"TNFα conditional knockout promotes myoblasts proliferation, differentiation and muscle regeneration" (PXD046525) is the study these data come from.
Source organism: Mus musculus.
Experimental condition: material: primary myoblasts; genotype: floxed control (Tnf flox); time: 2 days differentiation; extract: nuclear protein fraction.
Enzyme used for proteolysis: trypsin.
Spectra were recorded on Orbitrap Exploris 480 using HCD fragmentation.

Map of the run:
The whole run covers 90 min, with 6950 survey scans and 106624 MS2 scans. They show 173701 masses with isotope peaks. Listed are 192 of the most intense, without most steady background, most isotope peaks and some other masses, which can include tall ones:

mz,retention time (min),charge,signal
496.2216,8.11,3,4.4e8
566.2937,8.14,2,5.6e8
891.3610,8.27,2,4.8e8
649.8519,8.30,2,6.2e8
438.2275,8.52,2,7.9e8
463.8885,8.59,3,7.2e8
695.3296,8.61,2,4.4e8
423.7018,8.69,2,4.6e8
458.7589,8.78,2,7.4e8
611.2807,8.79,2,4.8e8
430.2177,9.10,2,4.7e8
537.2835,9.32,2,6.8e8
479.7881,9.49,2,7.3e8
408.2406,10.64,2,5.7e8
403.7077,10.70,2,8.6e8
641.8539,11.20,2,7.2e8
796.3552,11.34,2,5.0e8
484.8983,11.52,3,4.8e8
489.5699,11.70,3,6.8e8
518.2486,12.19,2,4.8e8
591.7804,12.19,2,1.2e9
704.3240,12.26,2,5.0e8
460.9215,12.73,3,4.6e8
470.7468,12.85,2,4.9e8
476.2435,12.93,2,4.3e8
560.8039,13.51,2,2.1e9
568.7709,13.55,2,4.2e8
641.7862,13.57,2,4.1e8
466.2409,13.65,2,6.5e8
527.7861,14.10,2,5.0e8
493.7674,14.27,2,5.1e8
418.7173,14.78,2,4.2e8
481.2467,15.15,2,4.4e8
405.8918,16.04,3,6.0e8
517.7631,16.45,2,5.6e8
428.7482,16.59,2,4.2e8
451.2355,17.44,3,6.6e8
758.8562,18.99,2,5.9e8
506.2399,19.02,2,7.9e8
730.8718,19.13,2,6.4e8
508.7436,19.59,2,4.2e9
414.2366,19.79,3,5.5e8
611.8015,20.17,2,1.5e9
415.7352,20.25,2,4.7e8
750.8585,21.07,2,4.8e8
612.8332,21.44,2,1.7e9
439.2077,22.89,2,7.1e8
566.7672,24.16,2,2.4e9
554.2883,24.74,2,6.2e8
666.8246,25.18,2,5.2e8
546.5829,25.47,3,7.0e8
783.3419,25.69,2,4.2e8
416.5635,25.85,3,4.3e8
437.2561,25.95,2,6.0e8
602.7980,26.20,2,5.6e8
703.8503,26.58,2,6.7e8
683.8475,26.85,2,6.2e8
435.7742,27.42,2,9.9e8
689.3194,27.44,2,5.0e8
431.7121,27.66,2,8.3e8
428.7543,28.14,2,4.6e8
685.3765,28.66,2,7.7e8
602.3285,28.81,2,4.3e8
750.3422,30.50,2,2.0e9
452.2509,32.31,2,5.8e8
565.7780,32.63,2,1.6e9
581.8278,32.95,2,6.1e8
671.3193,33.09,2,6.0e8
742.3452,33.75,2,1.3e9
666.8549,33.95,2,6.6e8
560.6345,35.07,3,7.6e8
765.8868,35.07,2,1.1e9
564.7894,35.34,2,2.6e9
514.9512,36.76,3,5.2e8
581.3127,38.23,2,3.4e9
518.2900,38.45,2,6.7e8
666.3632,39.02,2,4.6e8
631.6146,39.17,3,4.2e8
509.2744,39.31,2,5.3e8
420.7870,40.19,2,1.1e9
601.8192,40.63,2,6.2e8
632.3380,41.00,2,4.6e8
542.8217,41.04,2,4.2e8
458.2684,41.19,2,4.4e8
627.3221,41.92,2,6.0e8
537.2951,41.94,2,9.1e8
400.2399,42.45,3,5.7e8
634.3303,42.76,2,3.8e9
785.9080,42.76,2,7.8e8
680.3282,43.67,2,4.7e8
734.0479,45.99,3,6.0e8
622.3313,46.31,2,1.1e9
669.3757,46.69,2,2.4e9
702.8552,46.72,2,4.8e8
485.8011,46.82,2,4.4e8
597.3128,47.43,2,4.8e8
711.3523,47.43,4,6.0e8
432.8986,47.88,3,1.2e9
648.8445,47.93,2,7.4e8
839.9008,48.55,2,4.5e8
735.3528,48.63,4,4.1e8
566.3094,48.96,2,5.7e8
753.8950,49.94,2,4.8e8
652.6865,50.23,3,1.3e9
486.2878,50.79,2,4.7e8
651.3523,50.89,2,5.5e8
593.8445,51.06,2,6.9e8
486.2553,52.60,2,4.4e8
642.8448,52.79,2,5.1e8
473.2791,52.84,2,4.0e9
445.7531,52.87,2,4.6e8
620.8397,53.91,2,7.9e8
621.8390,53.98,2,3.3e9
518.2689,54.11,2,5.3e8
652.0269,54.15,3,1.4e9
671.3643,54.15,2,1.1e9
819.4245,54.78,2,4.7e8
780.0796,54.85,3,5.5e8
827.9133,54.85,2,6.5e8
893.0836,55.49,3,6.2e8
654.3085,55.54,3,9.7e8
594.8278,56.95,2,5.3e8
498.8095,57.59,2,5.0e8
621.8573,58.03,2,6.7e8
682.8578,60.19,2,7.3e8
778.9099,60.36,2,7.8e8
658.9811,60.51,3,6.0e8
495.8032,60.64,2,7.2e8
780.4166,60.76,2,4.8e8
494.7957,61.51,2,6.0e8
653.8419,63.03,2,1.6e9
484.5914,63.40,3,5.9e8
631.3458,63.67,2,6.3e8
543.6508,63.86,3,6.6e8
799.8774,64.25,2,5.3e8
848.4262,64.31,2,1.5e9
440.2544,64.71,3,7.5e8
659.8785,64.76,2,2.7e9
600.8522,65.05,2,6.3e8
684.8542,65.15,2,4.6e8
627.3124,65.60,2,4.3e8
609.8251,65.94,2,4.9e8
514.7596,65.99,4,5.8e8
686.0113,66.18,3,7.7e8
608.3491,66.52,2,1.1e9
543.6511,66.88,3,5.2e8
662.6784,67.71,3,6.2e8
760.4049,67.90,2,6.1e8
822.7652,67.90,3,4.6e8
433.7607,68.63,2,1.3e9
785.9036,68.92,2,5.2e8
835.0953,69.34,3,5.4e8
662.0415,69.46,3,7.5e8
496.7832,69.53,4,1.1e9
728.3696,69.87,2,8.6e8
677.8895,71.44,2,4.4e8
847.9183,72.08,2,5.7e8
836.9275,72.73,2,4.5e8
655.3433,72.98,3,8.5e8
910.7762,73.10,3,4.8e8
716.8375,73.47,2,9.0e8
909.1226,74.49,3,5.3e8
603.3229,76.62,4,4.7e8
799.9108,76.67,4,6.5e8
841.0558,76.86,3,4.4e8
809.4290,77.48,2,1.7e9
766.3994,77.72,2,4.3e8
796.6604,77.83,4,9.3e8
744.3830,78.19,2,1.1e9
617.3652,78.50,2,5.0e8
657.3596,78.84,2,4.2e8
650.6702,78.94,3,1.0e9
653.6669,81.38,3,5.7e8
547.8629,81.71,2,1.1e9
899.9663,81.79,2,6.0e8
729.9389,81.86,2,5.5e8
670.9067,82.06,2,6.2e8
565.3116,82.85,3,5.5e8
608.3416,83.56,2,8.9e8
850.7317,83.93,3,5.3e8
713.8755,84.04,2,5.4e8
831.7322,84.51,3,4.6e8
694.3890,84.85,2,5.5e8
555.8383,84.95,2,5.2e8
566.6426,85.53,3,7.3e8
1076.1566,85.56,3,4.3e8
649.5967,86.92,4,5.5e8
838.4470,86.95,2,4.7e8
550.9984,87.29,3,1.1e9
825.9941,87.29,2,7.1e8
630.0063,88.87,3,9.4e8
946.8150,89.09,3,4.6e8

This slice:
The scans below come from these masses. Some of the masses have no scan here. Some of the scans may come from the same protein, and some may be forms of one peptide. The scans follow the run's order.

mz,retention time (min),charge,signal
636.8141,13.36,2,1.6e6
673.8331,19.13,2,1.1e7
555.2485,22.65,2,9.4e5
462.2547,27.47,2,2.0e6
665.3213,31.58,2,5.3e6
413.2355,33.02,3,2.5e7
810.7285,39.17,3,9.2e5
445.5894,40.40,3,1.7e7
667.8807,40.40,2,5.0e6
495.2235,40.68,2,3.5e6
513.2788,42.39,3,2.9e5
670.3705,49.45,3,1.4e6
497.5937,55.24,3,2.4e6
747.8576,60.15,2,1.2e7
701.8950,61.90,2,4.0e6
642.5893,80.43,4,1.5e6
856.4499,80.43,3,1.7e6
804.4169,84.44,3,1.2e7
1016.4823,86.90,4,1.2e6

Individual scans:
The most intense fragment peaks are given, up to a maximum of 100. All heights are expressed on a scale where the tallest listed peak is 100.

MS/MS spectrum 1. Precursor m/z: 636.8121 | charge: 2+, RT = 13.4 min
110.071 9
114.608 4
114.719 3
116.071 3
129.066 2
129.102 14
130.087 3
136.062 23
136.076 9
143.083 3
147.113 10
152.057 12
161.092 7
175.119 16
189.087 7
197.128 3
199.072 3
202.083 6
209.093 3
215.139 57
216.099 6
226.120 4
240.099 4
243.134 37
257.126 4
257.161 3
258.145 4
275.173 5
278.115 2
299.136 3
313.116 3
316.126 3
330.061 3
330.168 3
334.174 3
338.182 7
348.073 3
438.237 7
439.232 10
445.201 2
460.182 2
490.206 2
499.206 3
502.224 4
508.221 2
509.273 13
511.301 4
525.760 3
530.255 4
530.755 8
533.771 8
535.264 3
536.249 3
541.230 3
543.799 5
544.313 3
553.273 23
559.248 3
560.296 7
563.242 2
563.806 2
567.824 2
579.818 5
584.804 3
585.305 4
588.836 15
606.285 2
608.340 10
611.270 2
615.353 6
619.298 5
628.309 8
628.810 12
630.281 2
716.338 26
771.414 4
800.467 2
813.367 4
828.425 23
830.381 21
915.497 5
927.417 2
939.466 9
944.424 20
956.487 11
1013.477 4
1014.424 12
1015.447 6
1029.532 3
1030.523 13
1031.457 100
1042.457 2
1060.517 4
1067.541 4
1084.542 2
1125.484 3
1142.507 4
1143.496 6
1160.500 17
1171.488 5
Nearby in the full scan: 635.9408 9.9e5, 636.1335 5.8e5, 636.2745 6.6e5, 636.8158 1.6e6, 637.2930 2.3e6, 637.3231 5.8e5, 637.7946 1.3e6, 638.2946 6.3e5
Possible peptides: {"TSQQGYVAYQK": 0.90}
From: Ubiquitin carboxyl-terminal hydrolase 48 (Usp48, Q3V0C5)
Assignments:
129.102	y1-H2O
130.087	y1-NH3
136.076	imm. Y
147.113	y1
161.092	a2
189.087	b2
257.161	y2-H2O
258.145	y2-NH3
275.173	y2
299.136	b3-H2O
438.237	y3
445.201	b4
502.224	b5
509.273	y4
608.340	y5
628.309	precursor-NH3²⁺
628.810	precursor-NH3²⁺+i
771.414	y6
828.425	y7
939.466	y8-NH3
956.487	y8
1084.542	y9

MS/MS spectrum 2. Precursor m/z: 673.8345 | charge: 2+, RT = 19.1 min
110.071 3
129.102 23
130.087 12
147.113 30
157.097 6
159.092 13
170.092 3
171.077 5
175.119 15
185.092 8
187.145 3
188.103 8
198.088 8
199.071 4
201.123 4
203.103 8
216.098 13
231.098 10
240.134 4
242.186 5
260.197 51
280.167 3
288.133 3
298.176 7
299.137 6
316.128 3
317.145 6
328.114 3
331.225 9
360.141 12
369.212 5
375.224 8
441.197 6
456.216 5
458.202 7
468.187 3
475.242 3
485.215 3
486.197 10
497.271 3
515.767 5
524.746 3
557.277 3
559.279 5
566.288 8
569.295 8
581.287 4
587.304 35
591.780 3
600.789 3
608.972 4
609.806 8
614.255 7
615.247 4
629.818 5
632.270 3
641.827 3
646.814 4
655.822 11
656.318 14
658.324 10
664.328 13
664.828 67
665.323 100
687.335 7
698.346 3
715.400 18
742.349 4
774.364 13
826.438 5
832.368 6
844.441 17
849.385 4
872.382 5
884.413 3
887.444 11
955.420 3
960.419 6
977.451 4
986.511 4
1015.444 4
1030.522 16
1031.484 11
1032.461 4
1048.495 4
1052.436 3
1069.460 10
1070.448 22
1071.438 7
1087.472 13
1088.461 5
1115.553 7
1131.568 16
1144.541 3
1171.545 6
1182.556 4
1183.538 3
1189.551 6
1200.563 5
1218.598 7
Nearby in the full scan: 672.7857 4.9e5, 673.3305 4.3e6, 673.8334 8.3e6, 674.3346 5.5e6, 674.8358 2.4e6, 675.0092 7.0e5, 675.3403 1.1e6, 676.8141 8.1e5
Possible peptides: {"QSTWEKPDDLK": 0.99}
From: Pre-mRNA-processing factor 40 homolog A (Prpf40a, Q9R1C7)
Assignments:
129.102	y1-H2O
130.087	y1-NH3
147.113	y1
159.092	imm. W
188.103	a2
198.088	b2-H2O
199.071	b2-NH3
216.098	b2
242.186	y2-H2O
260.197	y2
288.133	int. TW
299.137	b3-H2O
316.128	int. WE
317.145	b3
328.114	int. PDD
375.224	y3
441.197	int. PDDL
485.215	b4-H2O
486.197	b4-NH3
515.767	y8²⁺
557.277	y9-H2O²⁺
566.288	y9²⁺
569.295	y5-H2O
587.304	y5
591.780	b10-H2O²⁺
609.806	y10²⁺
614.255	b5-H2O
615.247	b5-NH3
632.270	b5
664.828	precursor-H2O²⁺
665.323	precursor-NH3²⁺
715.400	y6
742.349	b6-H2O
826.438	y7-H2O
844.441	y7
955.420	b8-NH3
1030.522	y8
1069.460	b9-H2O
1070.448	b9-NH3
1087.472	b9
1131.568	y9
1182.556	b10-H2O
1183.538	b10-NH3
1200.563	b10
1218.598	y10

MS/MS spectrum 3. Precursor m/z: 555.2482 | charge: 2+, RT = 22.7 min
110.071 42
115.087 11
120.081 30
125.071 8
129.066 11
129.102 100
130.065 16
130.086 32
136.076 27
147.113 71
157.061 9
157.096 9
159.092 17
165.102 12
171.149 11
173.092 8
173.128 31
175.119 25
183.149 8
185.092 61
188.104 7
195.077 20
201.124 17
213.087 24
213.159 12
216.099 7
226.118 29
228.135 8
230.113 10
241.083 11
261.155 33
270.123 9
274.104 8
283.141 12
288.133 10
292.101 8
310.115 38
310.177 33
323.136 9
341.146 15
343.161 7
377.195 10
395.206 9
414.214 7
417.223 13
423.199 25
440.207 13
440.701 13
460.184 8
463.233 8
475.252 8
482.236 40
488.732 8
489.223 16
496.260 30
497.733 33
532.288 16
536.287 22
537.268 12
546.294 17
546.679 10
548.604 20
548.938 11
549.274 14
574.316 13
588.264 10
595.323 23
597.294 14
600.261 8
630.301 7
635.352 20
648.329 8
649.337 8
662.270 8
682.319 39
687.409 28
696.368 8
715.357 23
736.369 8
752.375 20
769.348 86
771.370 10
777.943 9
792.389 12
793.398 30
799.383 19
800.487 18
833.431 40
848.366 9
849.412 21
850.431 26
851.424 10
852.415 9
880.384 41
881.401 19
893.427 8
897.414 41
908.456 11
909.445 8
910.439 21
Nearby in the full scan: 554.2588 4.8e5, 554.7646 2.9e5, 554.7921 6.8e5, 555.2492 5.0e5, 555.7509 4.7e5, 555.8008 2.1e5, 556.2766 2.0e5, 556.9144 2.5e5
Possible peptides: {"DPQSGEWYK": 0.99}
From: Ubiquitin carboxyl-terminal hydrolase 48 (Usp48, Q3V0C5)
Assignments:
129.102	y1-H2O
130.086	y1-NH3
136.076	imm. Y
147.113	y1
159.092	imm. W
185.092	a2
195.077	b2-H2O
213.087	b2
274.104	int. SGE
310.177	y2
323.136	b3-H2O
341.146	b3
440.207	y7-H2O²⁺
440.701	y7-NH3²⁺
460.184	int. SGEW
488.732	y8-H2O²⁺
489.223	y8-NH3²⁺
496.260	y3
497.733	y8²⁺
682.319	y5
769.348	y6
880.384	y7-NH3
897.414	y7

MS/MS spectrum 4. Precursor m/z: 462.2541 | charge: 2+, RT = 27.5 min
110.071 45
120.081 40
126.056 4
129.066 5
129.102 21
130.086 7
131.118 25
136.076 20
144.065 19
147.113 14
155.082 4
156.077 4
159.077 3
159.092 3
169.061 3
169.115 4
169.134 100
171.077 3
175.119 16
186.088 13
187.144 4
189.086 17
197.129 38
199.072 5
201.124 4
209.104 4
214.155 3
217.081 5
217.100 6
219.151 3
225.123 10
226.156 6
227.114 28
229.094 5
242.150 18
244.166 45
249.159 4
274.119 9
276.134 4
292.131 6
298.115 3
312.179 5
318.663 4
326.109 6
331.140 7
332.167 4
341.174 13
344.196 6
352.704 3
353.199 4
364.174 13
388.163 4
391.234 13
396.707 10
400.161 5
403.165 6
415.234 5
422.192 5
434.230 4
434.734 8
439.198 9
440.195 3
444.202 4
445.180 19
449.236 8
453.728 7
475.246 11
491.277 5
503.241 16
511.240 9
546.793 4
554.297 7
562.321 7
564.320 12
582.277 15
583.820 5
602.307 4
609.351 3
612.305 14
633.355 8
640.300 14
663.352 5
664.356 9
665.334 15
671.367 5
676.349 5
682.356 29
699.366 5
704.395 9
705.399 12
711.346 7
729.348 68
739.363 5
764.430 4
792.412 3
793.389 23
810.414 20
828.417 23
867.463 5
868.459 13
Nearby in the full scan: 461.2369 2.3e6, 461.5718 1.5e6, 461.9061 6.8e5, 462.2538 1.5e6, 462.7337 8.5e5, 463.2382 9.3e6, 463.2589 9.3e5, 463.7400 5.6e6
Possible peptides: {"LQQYFPK": 0.99}
From: Ubiquitin carboxyl-terminal hydrolase 48 (Usp48, Q3V0C5)
Assignments:
120.081	imm. F
129.102	y1-H2O
130.086	y1-NH3
136.076	imm. Y
147.113	y1
214.155	a2
225.123	b2-NH3
226.156	y2-H2O
242.150	b2
244.166	y2
391.234	y3
439.198	int. QYF
554.297	y4
665.334	y5-NH3
682.356	y5
793.389	y6-NH3
810.414	y6
Looks chimeric with: DTGQLYAALHHR/3 at m/z 461.24, with y1 175.119, b2 217.081, y2 312.179, y3 449.236, y4 562.321, y5 633.355, y6 704.395, y7 867.463

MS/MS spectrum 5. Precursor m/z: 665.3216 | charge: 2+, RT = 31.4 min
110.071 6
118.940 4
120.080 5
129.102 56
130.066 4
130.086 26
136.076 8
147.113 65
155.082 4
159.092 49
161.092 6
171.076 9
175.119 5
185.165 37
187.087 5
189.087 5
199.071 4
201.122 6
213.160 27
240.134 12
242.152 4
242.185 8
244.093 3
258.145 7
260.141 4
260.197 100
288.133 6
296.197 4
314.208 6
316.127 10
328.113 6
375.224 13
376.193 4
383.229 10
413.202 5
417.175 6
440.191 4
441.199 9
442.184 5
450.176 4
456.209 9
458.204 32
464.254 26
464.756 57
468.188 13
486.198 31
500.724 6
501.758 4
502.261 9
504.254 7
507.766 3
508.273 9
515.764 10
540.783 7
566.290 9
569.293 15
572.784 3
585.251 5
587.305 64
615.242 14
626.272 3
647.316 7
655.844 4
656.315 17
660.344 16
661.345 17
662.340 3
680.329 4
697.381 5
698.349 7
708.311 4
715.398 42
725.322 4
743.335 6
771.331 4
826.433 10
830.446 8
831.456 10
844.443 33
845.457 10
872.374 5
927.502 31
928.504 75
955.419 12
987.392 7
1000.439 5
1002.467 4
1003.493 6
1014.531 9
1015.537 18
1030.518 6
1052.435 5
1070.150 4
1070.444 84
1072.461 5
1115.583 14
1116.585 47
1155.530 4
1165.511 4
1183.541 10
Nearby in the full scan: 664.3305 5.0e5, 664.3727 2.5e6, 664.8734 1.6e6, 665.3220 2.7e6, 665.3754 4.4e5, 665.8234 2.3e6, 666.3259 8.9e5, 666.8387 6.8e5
Against scan 2, this peptide measures about 17.03 Da lighter. Shared peaks include that scan's y2, y3, y5, y6, y7, y8, y8²⁺ and y9²⁺. Shifted by that mass: that scan's b2 to 199.071, b5 to 615.242, b9 to 1070.444.
Possible peptides: {"(pyro)-QSTWEKPDDLK": 0.99}
From: Pre-mRNA-processing factor 40 homolog A (Prpf40a, Q9R1C7)
Assignments:
129.102	y1-H2O
130.086	y1-NH3
147.113	y1
159.092	imm. W
161.092	int. ST-CO
171.076	a2
189.087	int. ST
199.071	b2
240.134	int. EK-H2O
242.185	y2-H2O
258.145	int. EK
260.141	int. TW-CO
260.197	y2
288.133	int. TW
316.127	int. WE
328.113	int. PDD
375.224	y3
417.175	int. TWE
441.199	int. PDDL
456.209	int. KPDD
458.204	a4
468.188	b4-H2O
486.198	b4
515.764	y8²⁺
566.290	y9²⁺
569.293	y5-H2O
587.305	y5
615.242	b5
656.315	precursor-H2O²⁺
697.381	y6-H2O
715.398	y6
725.322	b6-H2O
743.335	b6
826.433	y7-H2O
844.443	y7
955.419	b8
1030.518	y8
1052.435	b9-H2O
1070.444	b9
1165.511	b10-H2O
Looks chimeric with: LVTSPGLGVQGSGR/2 at m/z 664.37, with y1 175.119, b2 213.160, b3 314.208, y4 376.193, y5 504.254, y7 660.344, y9 830.446, y10 927.502, y11 1014.531, y12 1115.583

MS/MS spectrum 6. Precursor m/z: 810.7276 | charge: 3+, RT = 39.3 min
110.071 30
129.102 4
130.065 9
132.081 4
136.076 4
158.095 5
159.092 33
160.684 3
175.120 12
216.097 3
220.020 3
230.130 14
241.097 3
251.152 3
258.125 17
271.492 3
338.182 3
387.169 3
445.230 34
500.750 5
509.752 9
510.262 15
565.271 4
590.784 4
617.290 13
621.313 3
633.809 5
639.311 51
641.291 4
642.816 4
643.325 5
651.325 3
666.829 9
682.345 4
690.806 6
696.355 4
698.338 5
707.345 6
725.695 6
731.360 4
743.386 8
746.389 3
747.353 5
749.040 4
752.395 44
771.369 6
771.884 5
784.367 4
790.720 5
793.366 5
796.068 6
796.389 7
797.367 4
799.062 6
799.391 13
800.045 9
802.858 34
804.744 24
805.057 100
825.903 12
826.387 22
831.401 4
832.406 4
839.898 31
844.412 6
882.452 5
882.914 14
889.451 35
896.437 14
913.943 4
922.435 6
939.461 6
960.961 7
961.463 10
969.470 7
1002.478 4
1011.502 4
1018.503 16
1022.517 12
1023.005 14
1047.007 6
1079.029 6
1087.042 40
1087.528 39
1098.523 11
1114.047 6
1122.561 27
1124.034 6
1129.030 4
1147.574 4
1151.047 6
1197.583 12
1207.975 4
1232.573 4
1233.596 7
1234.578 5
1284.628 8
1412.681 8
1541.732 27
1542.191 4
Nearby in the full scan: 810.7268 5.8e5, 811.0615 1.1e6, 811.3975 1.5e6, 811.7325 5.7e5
Possible peptides: {"WAETVRPEEVSQEHIETAYR": 0.99}
From: Ubiquitin carboxyl-terminal hydrolase 48 (Usp48, Q3V0C5)
Assignments:
110.071	imm. H
136.076	imm. Y
158.095	y1-NH3
159.092	imm. W
175.120	y1
216.097	int. SQ
230.130	a2
251.152	int. HI
258.125	b2
338.182	y2
387.169	b3
445.230	y7²⁺
500.750	y8-H2O²⁺
509.752	y8²⁺
510.262	y4
565.271	y9-NH3²⁺
590.784	b10-NH3²⁺
617.290	y10²⁺
633.809	b11-H2O²⁺
639.311	y5
642.816	b11²⁺
666.829	y11²⁺
698.338	b12-NH3²⁺
731.360	y12²⁺
743.386	b6
752.395	y6
771.369	b13²⁺
805.057	precursor-NH3³⁺
839.898	b14²⁺
844.412	y14²⁺
889.451	y7
896.437	b15²⁺
913.943	y15-NH3²⁺
922.435	y15²⁺
960.961	b16²⁺
961.463	b16²⁺+i
969.470	b8
1002.478	b17-H2O²⁺
1018.503	y8
1022.517	y17²⁺
1047.007	b18²⁺
1087.042	y18²⁺
1098.523	b9
1114.047	y19-NH3²⁺
1122.561	y19²⁺
1197.583	b10
1233.596	y10
1284.628	b11
1412.681	b12
1541.732	b13

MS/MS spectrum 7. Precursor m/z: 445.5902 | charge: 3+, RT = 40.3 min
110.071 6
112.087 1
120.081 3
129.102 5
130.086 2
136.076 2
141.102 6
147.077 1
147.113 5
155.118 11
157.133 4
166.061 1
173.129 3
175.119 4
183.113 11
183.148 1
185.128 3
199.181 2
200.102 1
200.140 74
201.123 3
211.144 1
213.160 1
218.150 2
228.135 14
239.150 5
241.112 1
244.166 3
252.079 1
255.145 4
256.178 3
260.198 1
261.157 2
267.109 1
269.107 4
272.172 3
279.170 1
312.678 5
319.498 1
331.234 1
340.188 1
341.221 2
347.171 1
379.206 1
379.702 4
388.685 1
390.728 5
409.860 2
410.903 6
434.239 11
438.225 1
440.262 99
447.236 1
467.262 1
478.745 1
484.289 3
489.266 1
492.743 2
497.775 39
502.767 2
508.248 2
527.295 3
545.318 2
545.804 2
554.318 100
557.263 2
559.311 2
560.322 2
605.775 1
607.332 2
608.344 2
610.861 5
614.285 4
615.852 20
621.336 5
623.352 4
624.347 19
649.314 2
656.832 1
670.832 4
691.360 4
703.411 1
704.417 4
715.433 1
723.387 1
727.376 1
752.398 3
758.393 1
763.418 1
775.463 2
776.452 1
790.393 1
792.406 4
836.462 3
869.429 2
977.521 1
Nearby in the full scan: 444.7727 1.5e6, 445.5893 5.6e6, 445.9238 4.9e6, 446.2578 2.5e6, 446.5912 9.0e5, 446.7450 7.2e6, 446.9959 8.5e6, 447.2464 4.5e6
Possible peptides: {"NILDVRPPASPR": 0.99}
From: Coronin-6 (Coro6, Q920M5)
Assignments:
112.087	imm. R-NH3
175.119	y1
200.140	a2
228.135	b2
255.145	y2-NH3
256.178	int. VR
272.172	y2
312.678	y6²⁺
341.221	b3
390.728	y7²⁺
440.262	y8²⁺
484.289	int. LDVR
489.266	y9-NH3²⁺
497.775	y9²⁺
527.295	y5
545.318	y10-H2O²⁺
545.804	y10-NH3²⁺
554.318	y10²⁺
610.861	y11²⁺
624.347	y6
763.418	y7-NH3
977.521	y9-NH3

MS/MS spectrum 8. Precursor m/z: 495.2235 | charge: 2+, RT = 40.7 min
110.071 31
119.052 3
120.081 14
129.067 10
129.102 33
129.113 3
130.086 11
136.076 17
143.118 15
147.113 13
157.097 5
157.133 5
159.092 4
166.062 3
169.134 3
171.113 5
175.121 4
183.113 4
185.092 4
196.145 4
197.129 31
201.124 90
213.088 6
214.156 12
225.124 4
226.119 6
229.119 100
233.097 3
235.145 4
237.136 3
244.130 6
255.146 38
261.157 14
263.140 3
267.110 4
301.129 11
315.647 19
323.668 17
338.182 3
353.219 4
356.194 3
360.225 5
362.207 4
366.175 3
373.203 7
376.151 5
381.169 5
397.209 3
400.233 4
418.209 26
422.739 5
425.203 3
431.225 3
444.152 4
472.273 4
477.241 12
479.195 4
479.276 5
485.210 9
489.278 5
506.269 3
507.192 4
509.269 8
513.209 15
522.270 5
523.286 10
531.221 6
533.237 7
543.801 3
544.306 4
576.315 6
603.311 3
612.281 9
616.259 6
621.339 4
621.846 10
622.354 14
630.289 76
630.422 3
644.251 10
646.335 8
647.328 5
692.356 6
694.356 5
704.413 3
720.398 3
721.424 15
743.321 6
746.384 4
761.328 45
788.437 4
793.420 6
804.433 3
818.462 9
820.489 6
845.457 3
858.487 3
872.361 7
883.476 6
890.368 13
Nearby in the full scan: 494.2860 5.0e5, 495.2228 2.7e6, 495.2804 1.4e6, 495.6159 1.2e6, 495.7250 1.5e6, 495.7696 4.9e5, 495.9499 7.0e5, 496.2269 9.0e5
Possible peptides: {"VEMPDYHV": 0.99}
From: Myeloid cell nuclear differentiation antigen-like protein (Mndal, D0QMC3)
Assignments:
110.071	imm. H
136.076	imm. Y
185.092	int. PD-CO
201.124	a2
213.088	int. PD
229.119	b2
237.136	y2-H2O
255.146	y2
301.129	int. YH
315.647	y5²⁺
376.151	int. PDY
381.169	y6²⁺
418.209	y3
507.192	int. MPDY
513.209	int. PDYH
533.237	y4
612.281	y5-H2O
630.289	y5
743.321	y6-H2O
761.328	y6
872.361	b7
890.368	y7
Looks chimeric with: QIGVEHVVVYVNK/3 at m/z 495.28, with y1 147.113, y2 261.157, y3 360.225, y4 523.286, y5 622.354, y6 721.424, y7 820.489

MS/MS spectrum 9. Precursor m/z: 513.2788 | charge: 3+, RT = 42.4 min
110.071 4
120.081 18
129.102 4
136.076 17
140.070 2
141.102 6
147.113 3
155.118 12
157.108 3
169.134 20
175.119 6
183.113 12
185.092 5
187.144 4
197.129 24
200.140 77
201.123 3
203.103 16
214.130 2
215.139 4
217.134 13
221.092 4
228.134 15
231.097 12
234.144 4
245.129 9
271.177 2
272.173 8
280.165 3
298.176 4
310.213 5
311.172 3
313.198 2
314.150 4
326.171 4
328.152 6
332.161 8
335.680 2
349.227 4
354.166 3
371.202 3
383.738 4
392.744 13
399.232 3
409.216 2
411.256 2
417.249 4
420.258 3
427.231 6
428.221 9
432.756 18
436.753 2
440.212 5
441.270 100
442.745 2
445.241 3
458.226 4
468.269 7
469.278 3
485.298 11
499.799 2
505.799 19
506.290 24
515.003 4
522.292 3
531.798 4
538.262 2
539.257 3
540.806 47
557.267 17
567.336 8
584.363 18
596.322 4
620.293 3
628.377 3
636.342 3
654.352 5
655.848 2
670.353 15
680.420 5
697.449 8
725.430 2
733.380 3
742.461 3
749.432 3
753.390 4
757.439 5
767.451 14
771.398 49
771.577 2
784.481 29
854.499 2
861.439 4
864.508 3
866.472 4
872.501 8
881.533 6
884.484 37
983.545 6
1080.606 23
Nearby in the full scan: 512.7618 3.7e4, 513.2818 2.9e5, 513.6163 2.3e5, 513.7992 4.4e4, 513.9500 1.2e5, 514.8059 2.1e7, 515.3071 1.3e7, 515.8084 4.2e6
Possible peptides: {"NITEPVITLEGHSK": 0.99}
From: Coronin-6 (Coro6, Q920M5)
Assignments:
110.071	imm. H
129.102	y1-H2O
147.113	y1
200.140	a2
228.134	b2
234.144	y2
310.213	int. PVI
311.172	b3-H2O
326.171	int. EPV
328.152	int. TEP
335.680	y6²⁺
371.202	y3
428.221	y4
440.212	b4-H2O
442.745	y8²⁺
458.226	b4
531.798	y10-H2O²⁺
539.257	y5-H2O
540.806	y10²⁺
557.267	y5
596.322	y11-H2O²⁺
636.342	b6-H2O
654.352	b6
655.848	y12²⁺
670.353	y6
753.390	y7-H2O
771.398	y7
866.472	y8-H2O
884.484	y8
983.545	y9
1080.606	y10

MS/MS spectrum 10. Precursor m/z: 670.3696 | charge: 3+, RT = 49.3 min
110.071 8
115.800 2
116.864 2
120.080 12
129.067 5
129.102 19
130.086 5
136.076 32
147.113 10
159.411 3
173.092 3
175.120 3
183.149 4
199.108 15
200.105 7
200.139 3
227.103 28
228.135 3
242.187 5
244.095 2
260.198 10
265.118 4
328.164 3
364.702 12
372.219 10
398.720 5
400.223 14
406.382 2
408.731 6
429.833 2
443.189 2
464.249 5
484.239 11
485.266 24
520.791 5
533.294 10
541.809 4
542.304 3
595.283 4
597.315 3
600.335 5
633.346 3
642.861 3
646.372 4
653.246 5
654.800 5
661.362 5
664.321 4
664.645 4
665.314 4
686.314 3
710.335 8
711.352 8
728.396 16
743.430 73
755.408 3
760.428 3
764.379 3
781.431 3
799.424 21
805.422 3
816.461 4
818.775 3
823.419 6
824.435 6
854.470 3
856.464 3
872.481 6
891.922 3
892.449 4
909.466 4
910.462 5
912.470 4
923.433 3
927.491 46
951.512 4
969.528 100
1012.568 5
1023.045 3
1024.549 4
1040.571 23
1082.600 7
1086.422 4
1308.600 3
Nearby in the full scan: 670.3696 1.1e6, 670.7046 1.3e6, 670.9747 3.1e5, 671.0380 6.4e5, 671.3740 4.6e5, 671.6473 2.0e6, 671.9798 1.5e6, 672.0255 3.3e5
Possible peptides: {"KLTQEQAQLPEPLGTDIK": 0.99}
From: Myeloid cell nuclear differentiation antigen-like protein (Mndal, D0QMC3)
Assignments:
129.102	y1-H2O
130.086	y1-NH3
147.113	y1
199.108	int. PE-CO
200.105	int. QA
227.103	int. PE
242.187	b2
260.198	y2
328.164	int. QAQ
364.702	b6²⁺
372.219	y7²⁺
400.223	b7²⁺
464.249	b8²⁺
484.239	int. PLGTD
485.266	y9²⁺
520.791	b9²⁺
533.294	y5
541.809	y10²⁺
600.335	b5
646.372	y6
728.396	b6
743.430	y7
854.470	y8-H2O
872.481	y8
910.462	b8-NH3
927.491	b8
951.512	y9-H2O
969.528	y9
1040.571	b9

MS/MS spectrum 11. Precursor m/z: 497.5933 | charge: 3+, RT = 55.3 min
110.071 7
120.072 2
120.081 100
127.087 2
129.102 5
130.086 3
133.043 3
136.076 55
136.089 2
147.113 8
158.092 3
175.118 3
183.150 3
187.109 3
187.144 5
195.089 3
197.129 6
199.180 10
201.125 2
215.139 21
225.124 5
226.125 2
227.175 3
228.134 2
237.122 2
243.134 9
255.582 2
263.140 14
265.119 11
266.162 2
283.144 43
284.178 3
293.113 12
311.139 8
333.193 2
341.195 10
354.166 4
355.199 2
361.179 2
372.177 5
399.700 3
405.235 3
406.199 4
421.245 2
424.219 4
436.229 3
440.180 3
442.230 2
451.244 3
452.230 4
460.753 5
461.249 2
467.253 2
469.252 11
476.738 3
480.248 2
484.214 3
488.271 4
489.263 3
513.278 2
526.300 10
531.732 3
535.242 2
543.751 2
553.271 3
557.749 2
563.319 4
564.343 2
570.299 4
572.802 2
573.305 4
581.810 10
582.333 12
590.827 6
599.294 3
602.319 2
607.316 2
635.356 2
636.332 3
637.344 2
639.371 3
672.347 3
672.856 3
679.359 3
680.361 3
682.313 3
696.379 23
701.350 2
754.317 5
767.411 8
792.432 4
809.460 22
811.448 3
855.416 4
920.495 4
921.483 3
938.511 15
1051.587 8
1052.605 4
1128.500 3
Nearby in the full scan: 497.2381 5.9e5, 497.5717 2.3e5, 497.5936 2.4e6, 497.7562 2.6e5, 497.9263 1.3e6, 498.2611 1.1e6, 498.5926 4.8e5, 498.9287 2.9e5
Possible peptides: {"FYELELNIQGHK": 0.99}
From: Ubiquitin carboxyl-terminal hydrolase 48 (Usp48, Q3V0C5)
Assignments:
110.071	imm. H
120.081	imm. F
129.102	y1-H2O
130.086	y1-NH3
136.076	imm. Y
147.113	y1
195.089	int. GH
215.139	int. EL-CO
225.124	int. EL-H2O
228.134	int. LN
243.134	int. EL
265.119	int. YE-CO
266.162	y2-H2O
283.144	a2
293.113	int. YE
311.139	b2
341.195	y3
354.166	int. ELE-H2O
372.177	int. ELE
405.235	y7²⁺
406.199	int. YEL
436.229	int. IQGH
440.180	b3
451.244	y4-H2O
452.230	y4-NH3
460.753	y8-H2O²⁺
461.249	y8-NH3²⁺
469.252	y4
526.300	y9²⁺
535.242	int. YELE
553.271	b4
581.810	y10-H2O²⁺
582.333	y5
590.827	y10²⁺
672.347	y11²⁺
679.359	y6-NH3
682.313	b5
696.379	y6
792.432	y7-NH3
809.460	y7
920.495	y8-H2O
921.483	y8-NH3
938.511	y8
1051.587	y9

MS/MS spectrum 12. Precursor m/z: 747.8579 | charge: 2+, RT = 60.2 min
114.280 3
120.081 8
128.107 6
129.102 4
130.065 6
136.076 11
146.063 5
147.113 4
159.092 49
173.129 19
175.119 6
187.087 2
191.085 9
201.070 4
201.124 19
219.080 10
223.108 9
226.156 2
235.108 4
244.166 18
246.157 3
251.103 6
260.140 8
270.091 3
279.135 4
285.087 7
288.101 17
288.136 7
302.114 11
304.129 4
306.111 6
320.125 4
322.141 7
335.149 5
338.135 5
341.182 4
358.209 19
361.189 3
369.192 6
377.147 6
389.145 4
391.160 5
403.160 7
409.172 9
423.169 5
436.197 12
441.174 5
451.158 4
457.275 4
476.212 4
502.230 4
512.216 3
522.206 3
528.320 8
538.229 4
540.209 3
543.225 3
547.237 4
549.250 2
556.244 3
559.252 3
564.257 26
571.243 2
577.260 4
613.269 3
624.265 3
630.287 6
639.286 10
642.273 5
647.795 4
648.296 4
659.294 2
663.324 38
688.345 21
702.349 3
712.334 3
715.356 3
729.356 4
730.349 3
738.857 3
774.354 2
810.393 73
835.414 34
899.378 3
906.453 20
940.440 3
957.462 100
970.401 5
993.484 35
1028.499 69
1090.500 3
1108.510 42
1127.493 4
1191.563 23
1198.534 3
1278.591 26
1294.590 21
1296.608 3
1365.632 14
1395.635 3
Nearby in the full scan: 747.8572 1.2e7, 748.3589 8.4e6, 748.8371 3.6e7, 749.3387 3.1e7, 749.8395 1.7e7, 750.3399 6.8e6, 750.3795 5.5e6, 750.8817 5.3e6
Possible peptides: {"VTWDSAFC(cam)AVNPK": 0.99}
From: Coronin-6 (Coro6, Q920M5)
Assignments:
120.081	imm. F
129.102	y1-H2O
147.113	y1
159.092	imm. W
173.129	a2
201.124	b2
226.156	y2-H2O
244.166	y2
341.182	y3-NH3
358.209	y3
369.192	b3-H2O
389.145	int. WDS
403.160	int. TWD
457.275	y4
502.230	b4
639.286	y11-NH3²⁺
647.795	y11²⁺
648.296	y11²⁺+i
688.345	y6
738.857	precursor-H2O²⁺
835.414	y7
906.453	y8
993.484	y9
1090.500	y10-H2O
1108.510	y10
1294.590	y11
1395.635	y12

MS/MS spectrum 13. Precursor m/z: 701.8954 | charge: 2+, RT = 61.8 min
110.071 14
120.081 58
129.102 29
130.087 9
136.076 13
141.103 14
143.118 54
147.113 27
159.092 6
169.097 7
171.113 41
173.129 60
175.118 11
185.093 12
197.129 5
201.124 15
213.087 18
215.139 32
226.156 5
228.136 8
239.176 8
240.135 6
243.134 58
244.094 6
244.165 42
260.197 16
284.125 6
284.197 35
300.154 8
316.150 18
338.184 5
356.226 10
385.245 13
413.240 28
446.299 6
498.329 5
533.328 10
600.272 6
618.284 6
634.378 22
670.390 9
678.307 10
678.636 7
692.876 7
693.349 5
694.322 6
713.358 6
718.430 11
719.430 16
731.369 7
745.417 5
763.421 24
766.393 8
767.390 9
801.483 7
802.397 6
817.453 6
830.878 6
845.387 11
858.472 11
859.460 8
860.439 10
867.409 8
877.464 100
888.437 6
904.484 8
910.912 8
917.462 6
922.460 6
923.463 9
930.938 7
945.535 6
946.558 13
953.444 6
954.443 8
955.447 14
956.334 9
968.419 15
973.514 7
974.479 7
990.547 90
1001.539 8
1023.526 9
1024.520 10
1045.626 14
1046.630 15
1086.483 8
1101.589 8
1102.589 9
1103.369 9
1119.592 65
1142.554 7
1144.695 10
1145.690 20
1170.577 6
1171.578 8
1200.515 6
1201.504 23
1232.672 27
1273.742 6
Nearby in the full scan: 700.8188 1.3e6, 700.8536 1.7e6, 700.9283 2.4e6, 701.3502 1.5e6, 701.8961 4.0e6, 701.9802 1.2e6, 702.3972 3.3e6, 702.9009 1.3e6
Possible peptides: {"GILEINETSSVLK": 0.99}
From: Myeloid cell nuclear differentiation antigen-like protein (Mndal, D0QMC3)
Assignments:
129.102	y1-H2O
130.087	y1-NH3
143.118	a2
147.113	y1
171.113	b2
260.197	y2
284.197	b3
385.245	a4
413.240	b4
446.299	y4
533.328	y5
634.378	y6
745.417	y7-H2O
763.421	y7
859.460	y8-H2O
860.439	y8-NH3
877.464	y8
973.514	y9-NH3
990.547	y9
1101.589	y10-H2O
1102.589	y10-H2O+i
1119.592	y10
1232.672	y11

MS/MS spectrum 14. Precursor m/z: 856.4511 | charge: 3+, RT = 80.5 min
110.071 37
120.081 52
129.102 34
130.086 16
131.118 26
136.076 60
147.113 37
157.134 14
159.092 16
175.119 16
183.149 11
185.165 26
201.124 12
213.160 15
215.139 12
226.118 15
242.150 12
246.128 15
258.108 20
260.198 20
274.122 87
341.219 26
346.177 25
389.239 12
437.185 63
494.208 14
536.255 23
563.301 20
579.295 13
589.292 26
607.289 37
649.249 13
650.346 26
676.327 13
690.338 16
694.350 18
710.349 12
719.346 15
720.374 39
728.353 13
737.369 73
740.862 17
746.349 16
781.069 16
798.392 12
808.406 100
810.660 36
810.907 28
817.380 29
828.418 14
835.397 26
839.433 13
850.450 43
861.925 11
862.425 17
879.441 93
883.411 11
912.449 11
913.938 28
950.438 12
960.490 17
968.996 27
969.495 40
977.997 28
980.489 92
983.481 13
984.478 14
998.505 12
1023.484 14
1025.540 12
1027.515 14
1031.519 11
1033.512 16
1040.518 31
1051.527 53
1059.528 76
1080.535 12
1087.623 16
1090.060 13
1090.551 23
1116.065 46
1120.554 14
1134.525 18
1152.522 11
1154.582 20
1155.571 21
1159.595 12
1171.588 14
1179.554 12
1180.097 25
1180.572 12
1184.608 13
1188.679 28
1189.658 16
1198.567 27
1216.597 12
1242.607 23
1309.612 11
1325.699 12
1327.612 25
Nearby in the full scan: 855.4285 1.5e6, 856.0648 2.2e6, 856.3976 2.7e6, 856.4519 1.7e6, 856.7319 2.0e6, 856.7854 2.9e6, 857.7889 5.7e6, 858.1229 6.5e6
Possible peptides: {"RSQSASEAPLSQHTLETLLEEIK": 0.99}
From: Coronin-6 (Coro6, Q920M5)
Assignments:
110.071	imm. H
129.102	y1-H2O
130.086	y1-NH3
147.113	y1
260.198	y2
389.239	y3
690.338	b13²⁺
740.862	b14²⁺
746.349	b7
817.380	b8
850.450	precursor-H2O³⁺
861.925	b16²⁺
862.425	b16²⁺+i
912.449	b17²⁺
960.490	b18-NH3²⁺
968.996	b18²⁺
969.495	b18²⁺+i
1025.540	b19²⁺
1027.515	b10
1087.623	y9
1090.060	b20²⁺
1154.582	b21²⁺
1188.679	y10
1242.607	b12

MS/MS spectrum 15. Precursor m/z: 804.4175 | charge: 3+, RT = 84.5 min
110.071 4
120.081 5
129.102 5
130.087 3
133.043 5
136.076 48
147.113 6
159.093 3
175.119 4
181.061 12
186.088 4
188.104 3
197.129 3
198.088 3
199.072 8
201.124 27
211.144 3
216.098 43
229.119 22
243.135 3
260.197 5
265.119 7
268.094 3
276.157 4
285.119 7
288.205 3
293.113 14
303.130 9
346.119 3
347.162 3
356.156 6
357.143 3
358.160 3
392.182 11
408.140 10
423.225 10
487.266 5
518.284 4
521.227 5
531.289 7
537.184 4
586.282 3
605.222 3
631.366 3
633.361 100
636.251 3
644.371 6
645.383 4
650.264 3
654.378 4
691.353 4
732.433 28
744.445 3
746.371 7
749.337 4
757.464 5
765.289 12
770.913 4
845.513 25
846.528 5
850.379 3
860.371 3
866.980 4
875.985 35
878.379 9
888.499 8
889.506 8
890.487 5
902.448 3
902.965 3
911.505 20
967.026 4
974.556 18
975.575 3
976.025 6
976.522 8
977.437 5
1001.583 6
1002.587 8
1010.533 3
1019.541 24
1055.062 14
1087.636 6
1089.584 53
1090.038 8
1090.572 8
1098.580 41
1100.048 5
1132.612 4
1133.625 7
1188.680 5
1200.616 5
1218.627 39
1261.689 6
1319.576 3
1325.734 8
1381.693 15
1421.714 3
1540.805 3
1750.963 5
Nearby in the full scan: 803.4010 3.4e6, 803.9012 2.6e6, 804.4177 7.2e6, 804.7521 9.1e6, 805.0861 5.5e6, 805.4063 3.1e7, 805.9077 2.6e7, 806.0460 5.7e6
Relative to scan 14, this peptide measures about 156.10 Da lighter. Shared peaks include that scan's y1, y2, y9 and y10.
Possible peptides: {"SQSASEAPLSQHTLETLLEEIK": 0.99}
From: Coronin-6 (Coro6, Q920M5)
Assignments:
110.071	imm. H
129.102	y1-H2O
130.087	y1-NH3
147.113	y1
188.104	a2
198.088	b2-H2O
199.072	b2-NH3
201.124	int. LS
211.144	int. PL
216.098	b2
243.135	int. LE
260.197	y2
285.119	b3-H2O
303.130	b3
356.156	b4-H2O
357.143	b4-NH3
518.284	y4
631.366	y5
744.445	y6
770.913	y13²⁺
845.513	y7
866.980	y15-H2O²⁺
875.985	y15²⁺
911.505	y16²⁺
967.026	y17-H2O²⁺
974.556	y8
976.025	y17²⁺
976.522	y17²⁺+i
1010.533	y18-H2O²⁺
1019.541	y18²⁺
1055.062	y19²⁺
1087.636	y9
1089.584	y20-H2O²⁺
1098.580	y20²⁺
1188.680	y10
1325.734	y11
1540.805	y13
1750.963	y15
Looks chimeric with: NAC(cam)QMLMILGLEGR/2 at m/z 803.41, with y1 175.119, b2 186.088, b3 346.119, y5 531.289, b5 605.222, y6 644.371, y8 888.499, y9 1001.583

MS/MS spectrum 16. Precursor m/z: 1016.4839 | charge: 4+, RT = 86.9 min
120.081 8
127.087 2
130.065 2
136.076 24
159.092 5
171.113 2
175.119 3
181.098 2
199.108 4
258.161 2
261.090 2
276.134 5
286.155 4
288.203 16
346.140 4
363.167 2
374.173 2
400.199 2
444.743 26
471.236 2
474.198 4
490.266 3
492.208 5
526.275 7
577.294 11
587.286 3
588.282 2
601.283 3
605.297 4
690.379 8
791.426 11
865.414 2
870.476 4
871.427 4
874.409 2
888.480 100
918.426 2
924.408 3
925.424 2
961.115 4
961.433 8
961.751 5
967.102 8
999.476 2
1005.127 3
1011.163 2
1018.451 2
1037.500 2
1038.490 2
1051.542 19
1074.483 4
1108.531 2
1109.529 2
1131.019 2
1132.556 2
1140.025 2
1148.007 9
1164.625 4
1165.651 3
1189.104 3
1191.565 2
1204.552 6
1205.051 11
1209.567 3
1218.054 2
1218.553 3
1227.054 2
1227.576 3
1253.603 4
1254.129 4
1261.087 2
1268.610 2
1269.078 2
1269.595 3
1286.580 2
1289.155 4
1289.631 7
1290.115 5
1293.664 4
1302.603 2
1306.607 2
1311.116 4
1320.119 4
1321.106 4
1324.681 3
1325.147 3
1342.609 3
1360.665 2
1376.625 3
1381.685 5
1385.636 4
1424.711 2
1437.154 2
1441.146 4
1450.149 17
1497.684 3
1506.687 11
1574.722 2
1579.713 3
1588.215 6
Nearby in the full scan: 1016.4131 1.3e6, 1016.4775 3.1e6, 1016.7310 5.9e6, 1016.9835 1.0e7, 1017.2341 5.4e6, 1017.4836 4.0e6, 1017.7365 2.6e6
Possible peptides: {"ESFQIFLDELHEHGQLHSMSSWMELYPTISSDIR": 0.90}
From: Pre-mRNA-processing factor 40 homolog A (Prpf40a, Q9R1C7)
Assignments:
120.081	imm. F
136.076	imm. Y
159.092	imm. W
171.113	int. PT-CO
175.119	y1
181.098	int. PT-H2O
199.108	int. PT
261.090	int. ME
276.134	int. FQ
288.203	y2
346.140	b3-H2O
363.167	int. SFQ
374.173	int. MEL
444.743	y8²⁺
474.198	b4-H2O
490.266	y4
492.208	b4
526.275	y9²⁺
577.294	y5
587.286	b5-H2O
601.283	int. PTISSD
605.297	b5
690.379	y6
791.426	y7
870.476	y8-H2O
888.480	y8
967.102	b24³⁺
1051.542	y9
1109.529	b9
1131.019	b19-H2O²⁺
1140.025	b19²⁺
1164.625	y10
1218.054	b21-H2O²⁺
1218.553	b21-NH3²⁺
1227.054	b21²⁺
1293.664	y11
1320.119	b22²⁺
1376.625	b23-H2O²⁺
1385.636	b23²⁺
1424.711	y12
1441.146	b24-H2O²⁺
1450.149	b24²⁺
1497.684	b25-H2O²⁺
1506.687	b25²⁺
1579.713	b26-NH3²⁺
1588.215	b26²⁺

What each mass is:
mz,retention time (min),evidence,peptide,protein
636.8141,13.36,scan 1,TSQQGYVAYQK,Usp48
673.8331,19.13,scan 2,QSTWEKPDDLK,Prpf40a
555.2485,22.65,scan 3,DPQSGEWYK,Usp48
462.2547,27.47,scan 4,LQQYFPK,Usp48
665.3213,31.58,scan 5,(pyro)-QSTWEKPDDLK,Prpf40a
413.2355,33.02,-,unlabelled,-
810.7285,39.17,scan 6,WAETVRPEEVSQEHIETAYR,Usp48
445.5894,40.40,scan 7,NILDVRPPASPR,Coro6
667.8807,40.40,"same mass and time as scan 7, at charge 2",NILDVRPPASPR,Coro6
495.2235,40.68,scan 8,VEMPDYHV,Mndal
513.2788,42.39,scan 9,NITEPVITLEGHSK,Coro6
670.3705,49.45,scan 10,KLTQEQAQLPEPLGTDIK,Mndal
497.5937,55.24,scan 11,FYELELNIQGHK,Usp48
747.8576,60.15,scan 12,VTWDSAFC(cam)AVNPK,Coro6
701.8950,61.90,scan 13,GILEINETSSVLK,Mndal
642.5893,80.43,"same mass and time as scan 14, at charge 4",RSQSASEAPLSQHTLETLLEEIK,Coro6
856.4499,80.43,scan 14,RSQSASEAPLSQHTLETLLEEIK,Coro6
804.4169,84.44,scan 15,SQSASEAPLSQHTLETLLEEIK,Coro6
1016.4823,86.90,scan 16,ESFQIFLDELHEHGQLHSMSSWMELYPTISSDIR,Prpf40a

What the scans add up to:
- Scans 1, 3, 4, 6 and 11: 5 peptides of Ubiquitin carboxyl-terminal hydrolase 48 (Usp48, Q3V0C5). These scans cover residues 14-33, 236-247, 360-368, 674-680 and 936-946 of its 1052 residues.
- Scans 2, 5 and 16: 2 peptides of Pre-mRNA-processing factor 40 homolog A (Prpf40a, Q9R1C7). These scans cover residues 165-175 and 608-641 of its 953 residues.
- Scans 7, 9, 12, 14 and 15: 5 peptides of Coronin-6 (Coro6, Q920M5). These scans cover residues 33-45, 119-132 and 409-443 of its 471 residues.
- Scans 8, 10 and 13: 3 peptides of Myeloid cell nuclear differentiation antigen-like protein (Mndal, D0QMC3). These scans cover residues 200-217, 379-391 and 531-538 of its 538 residues.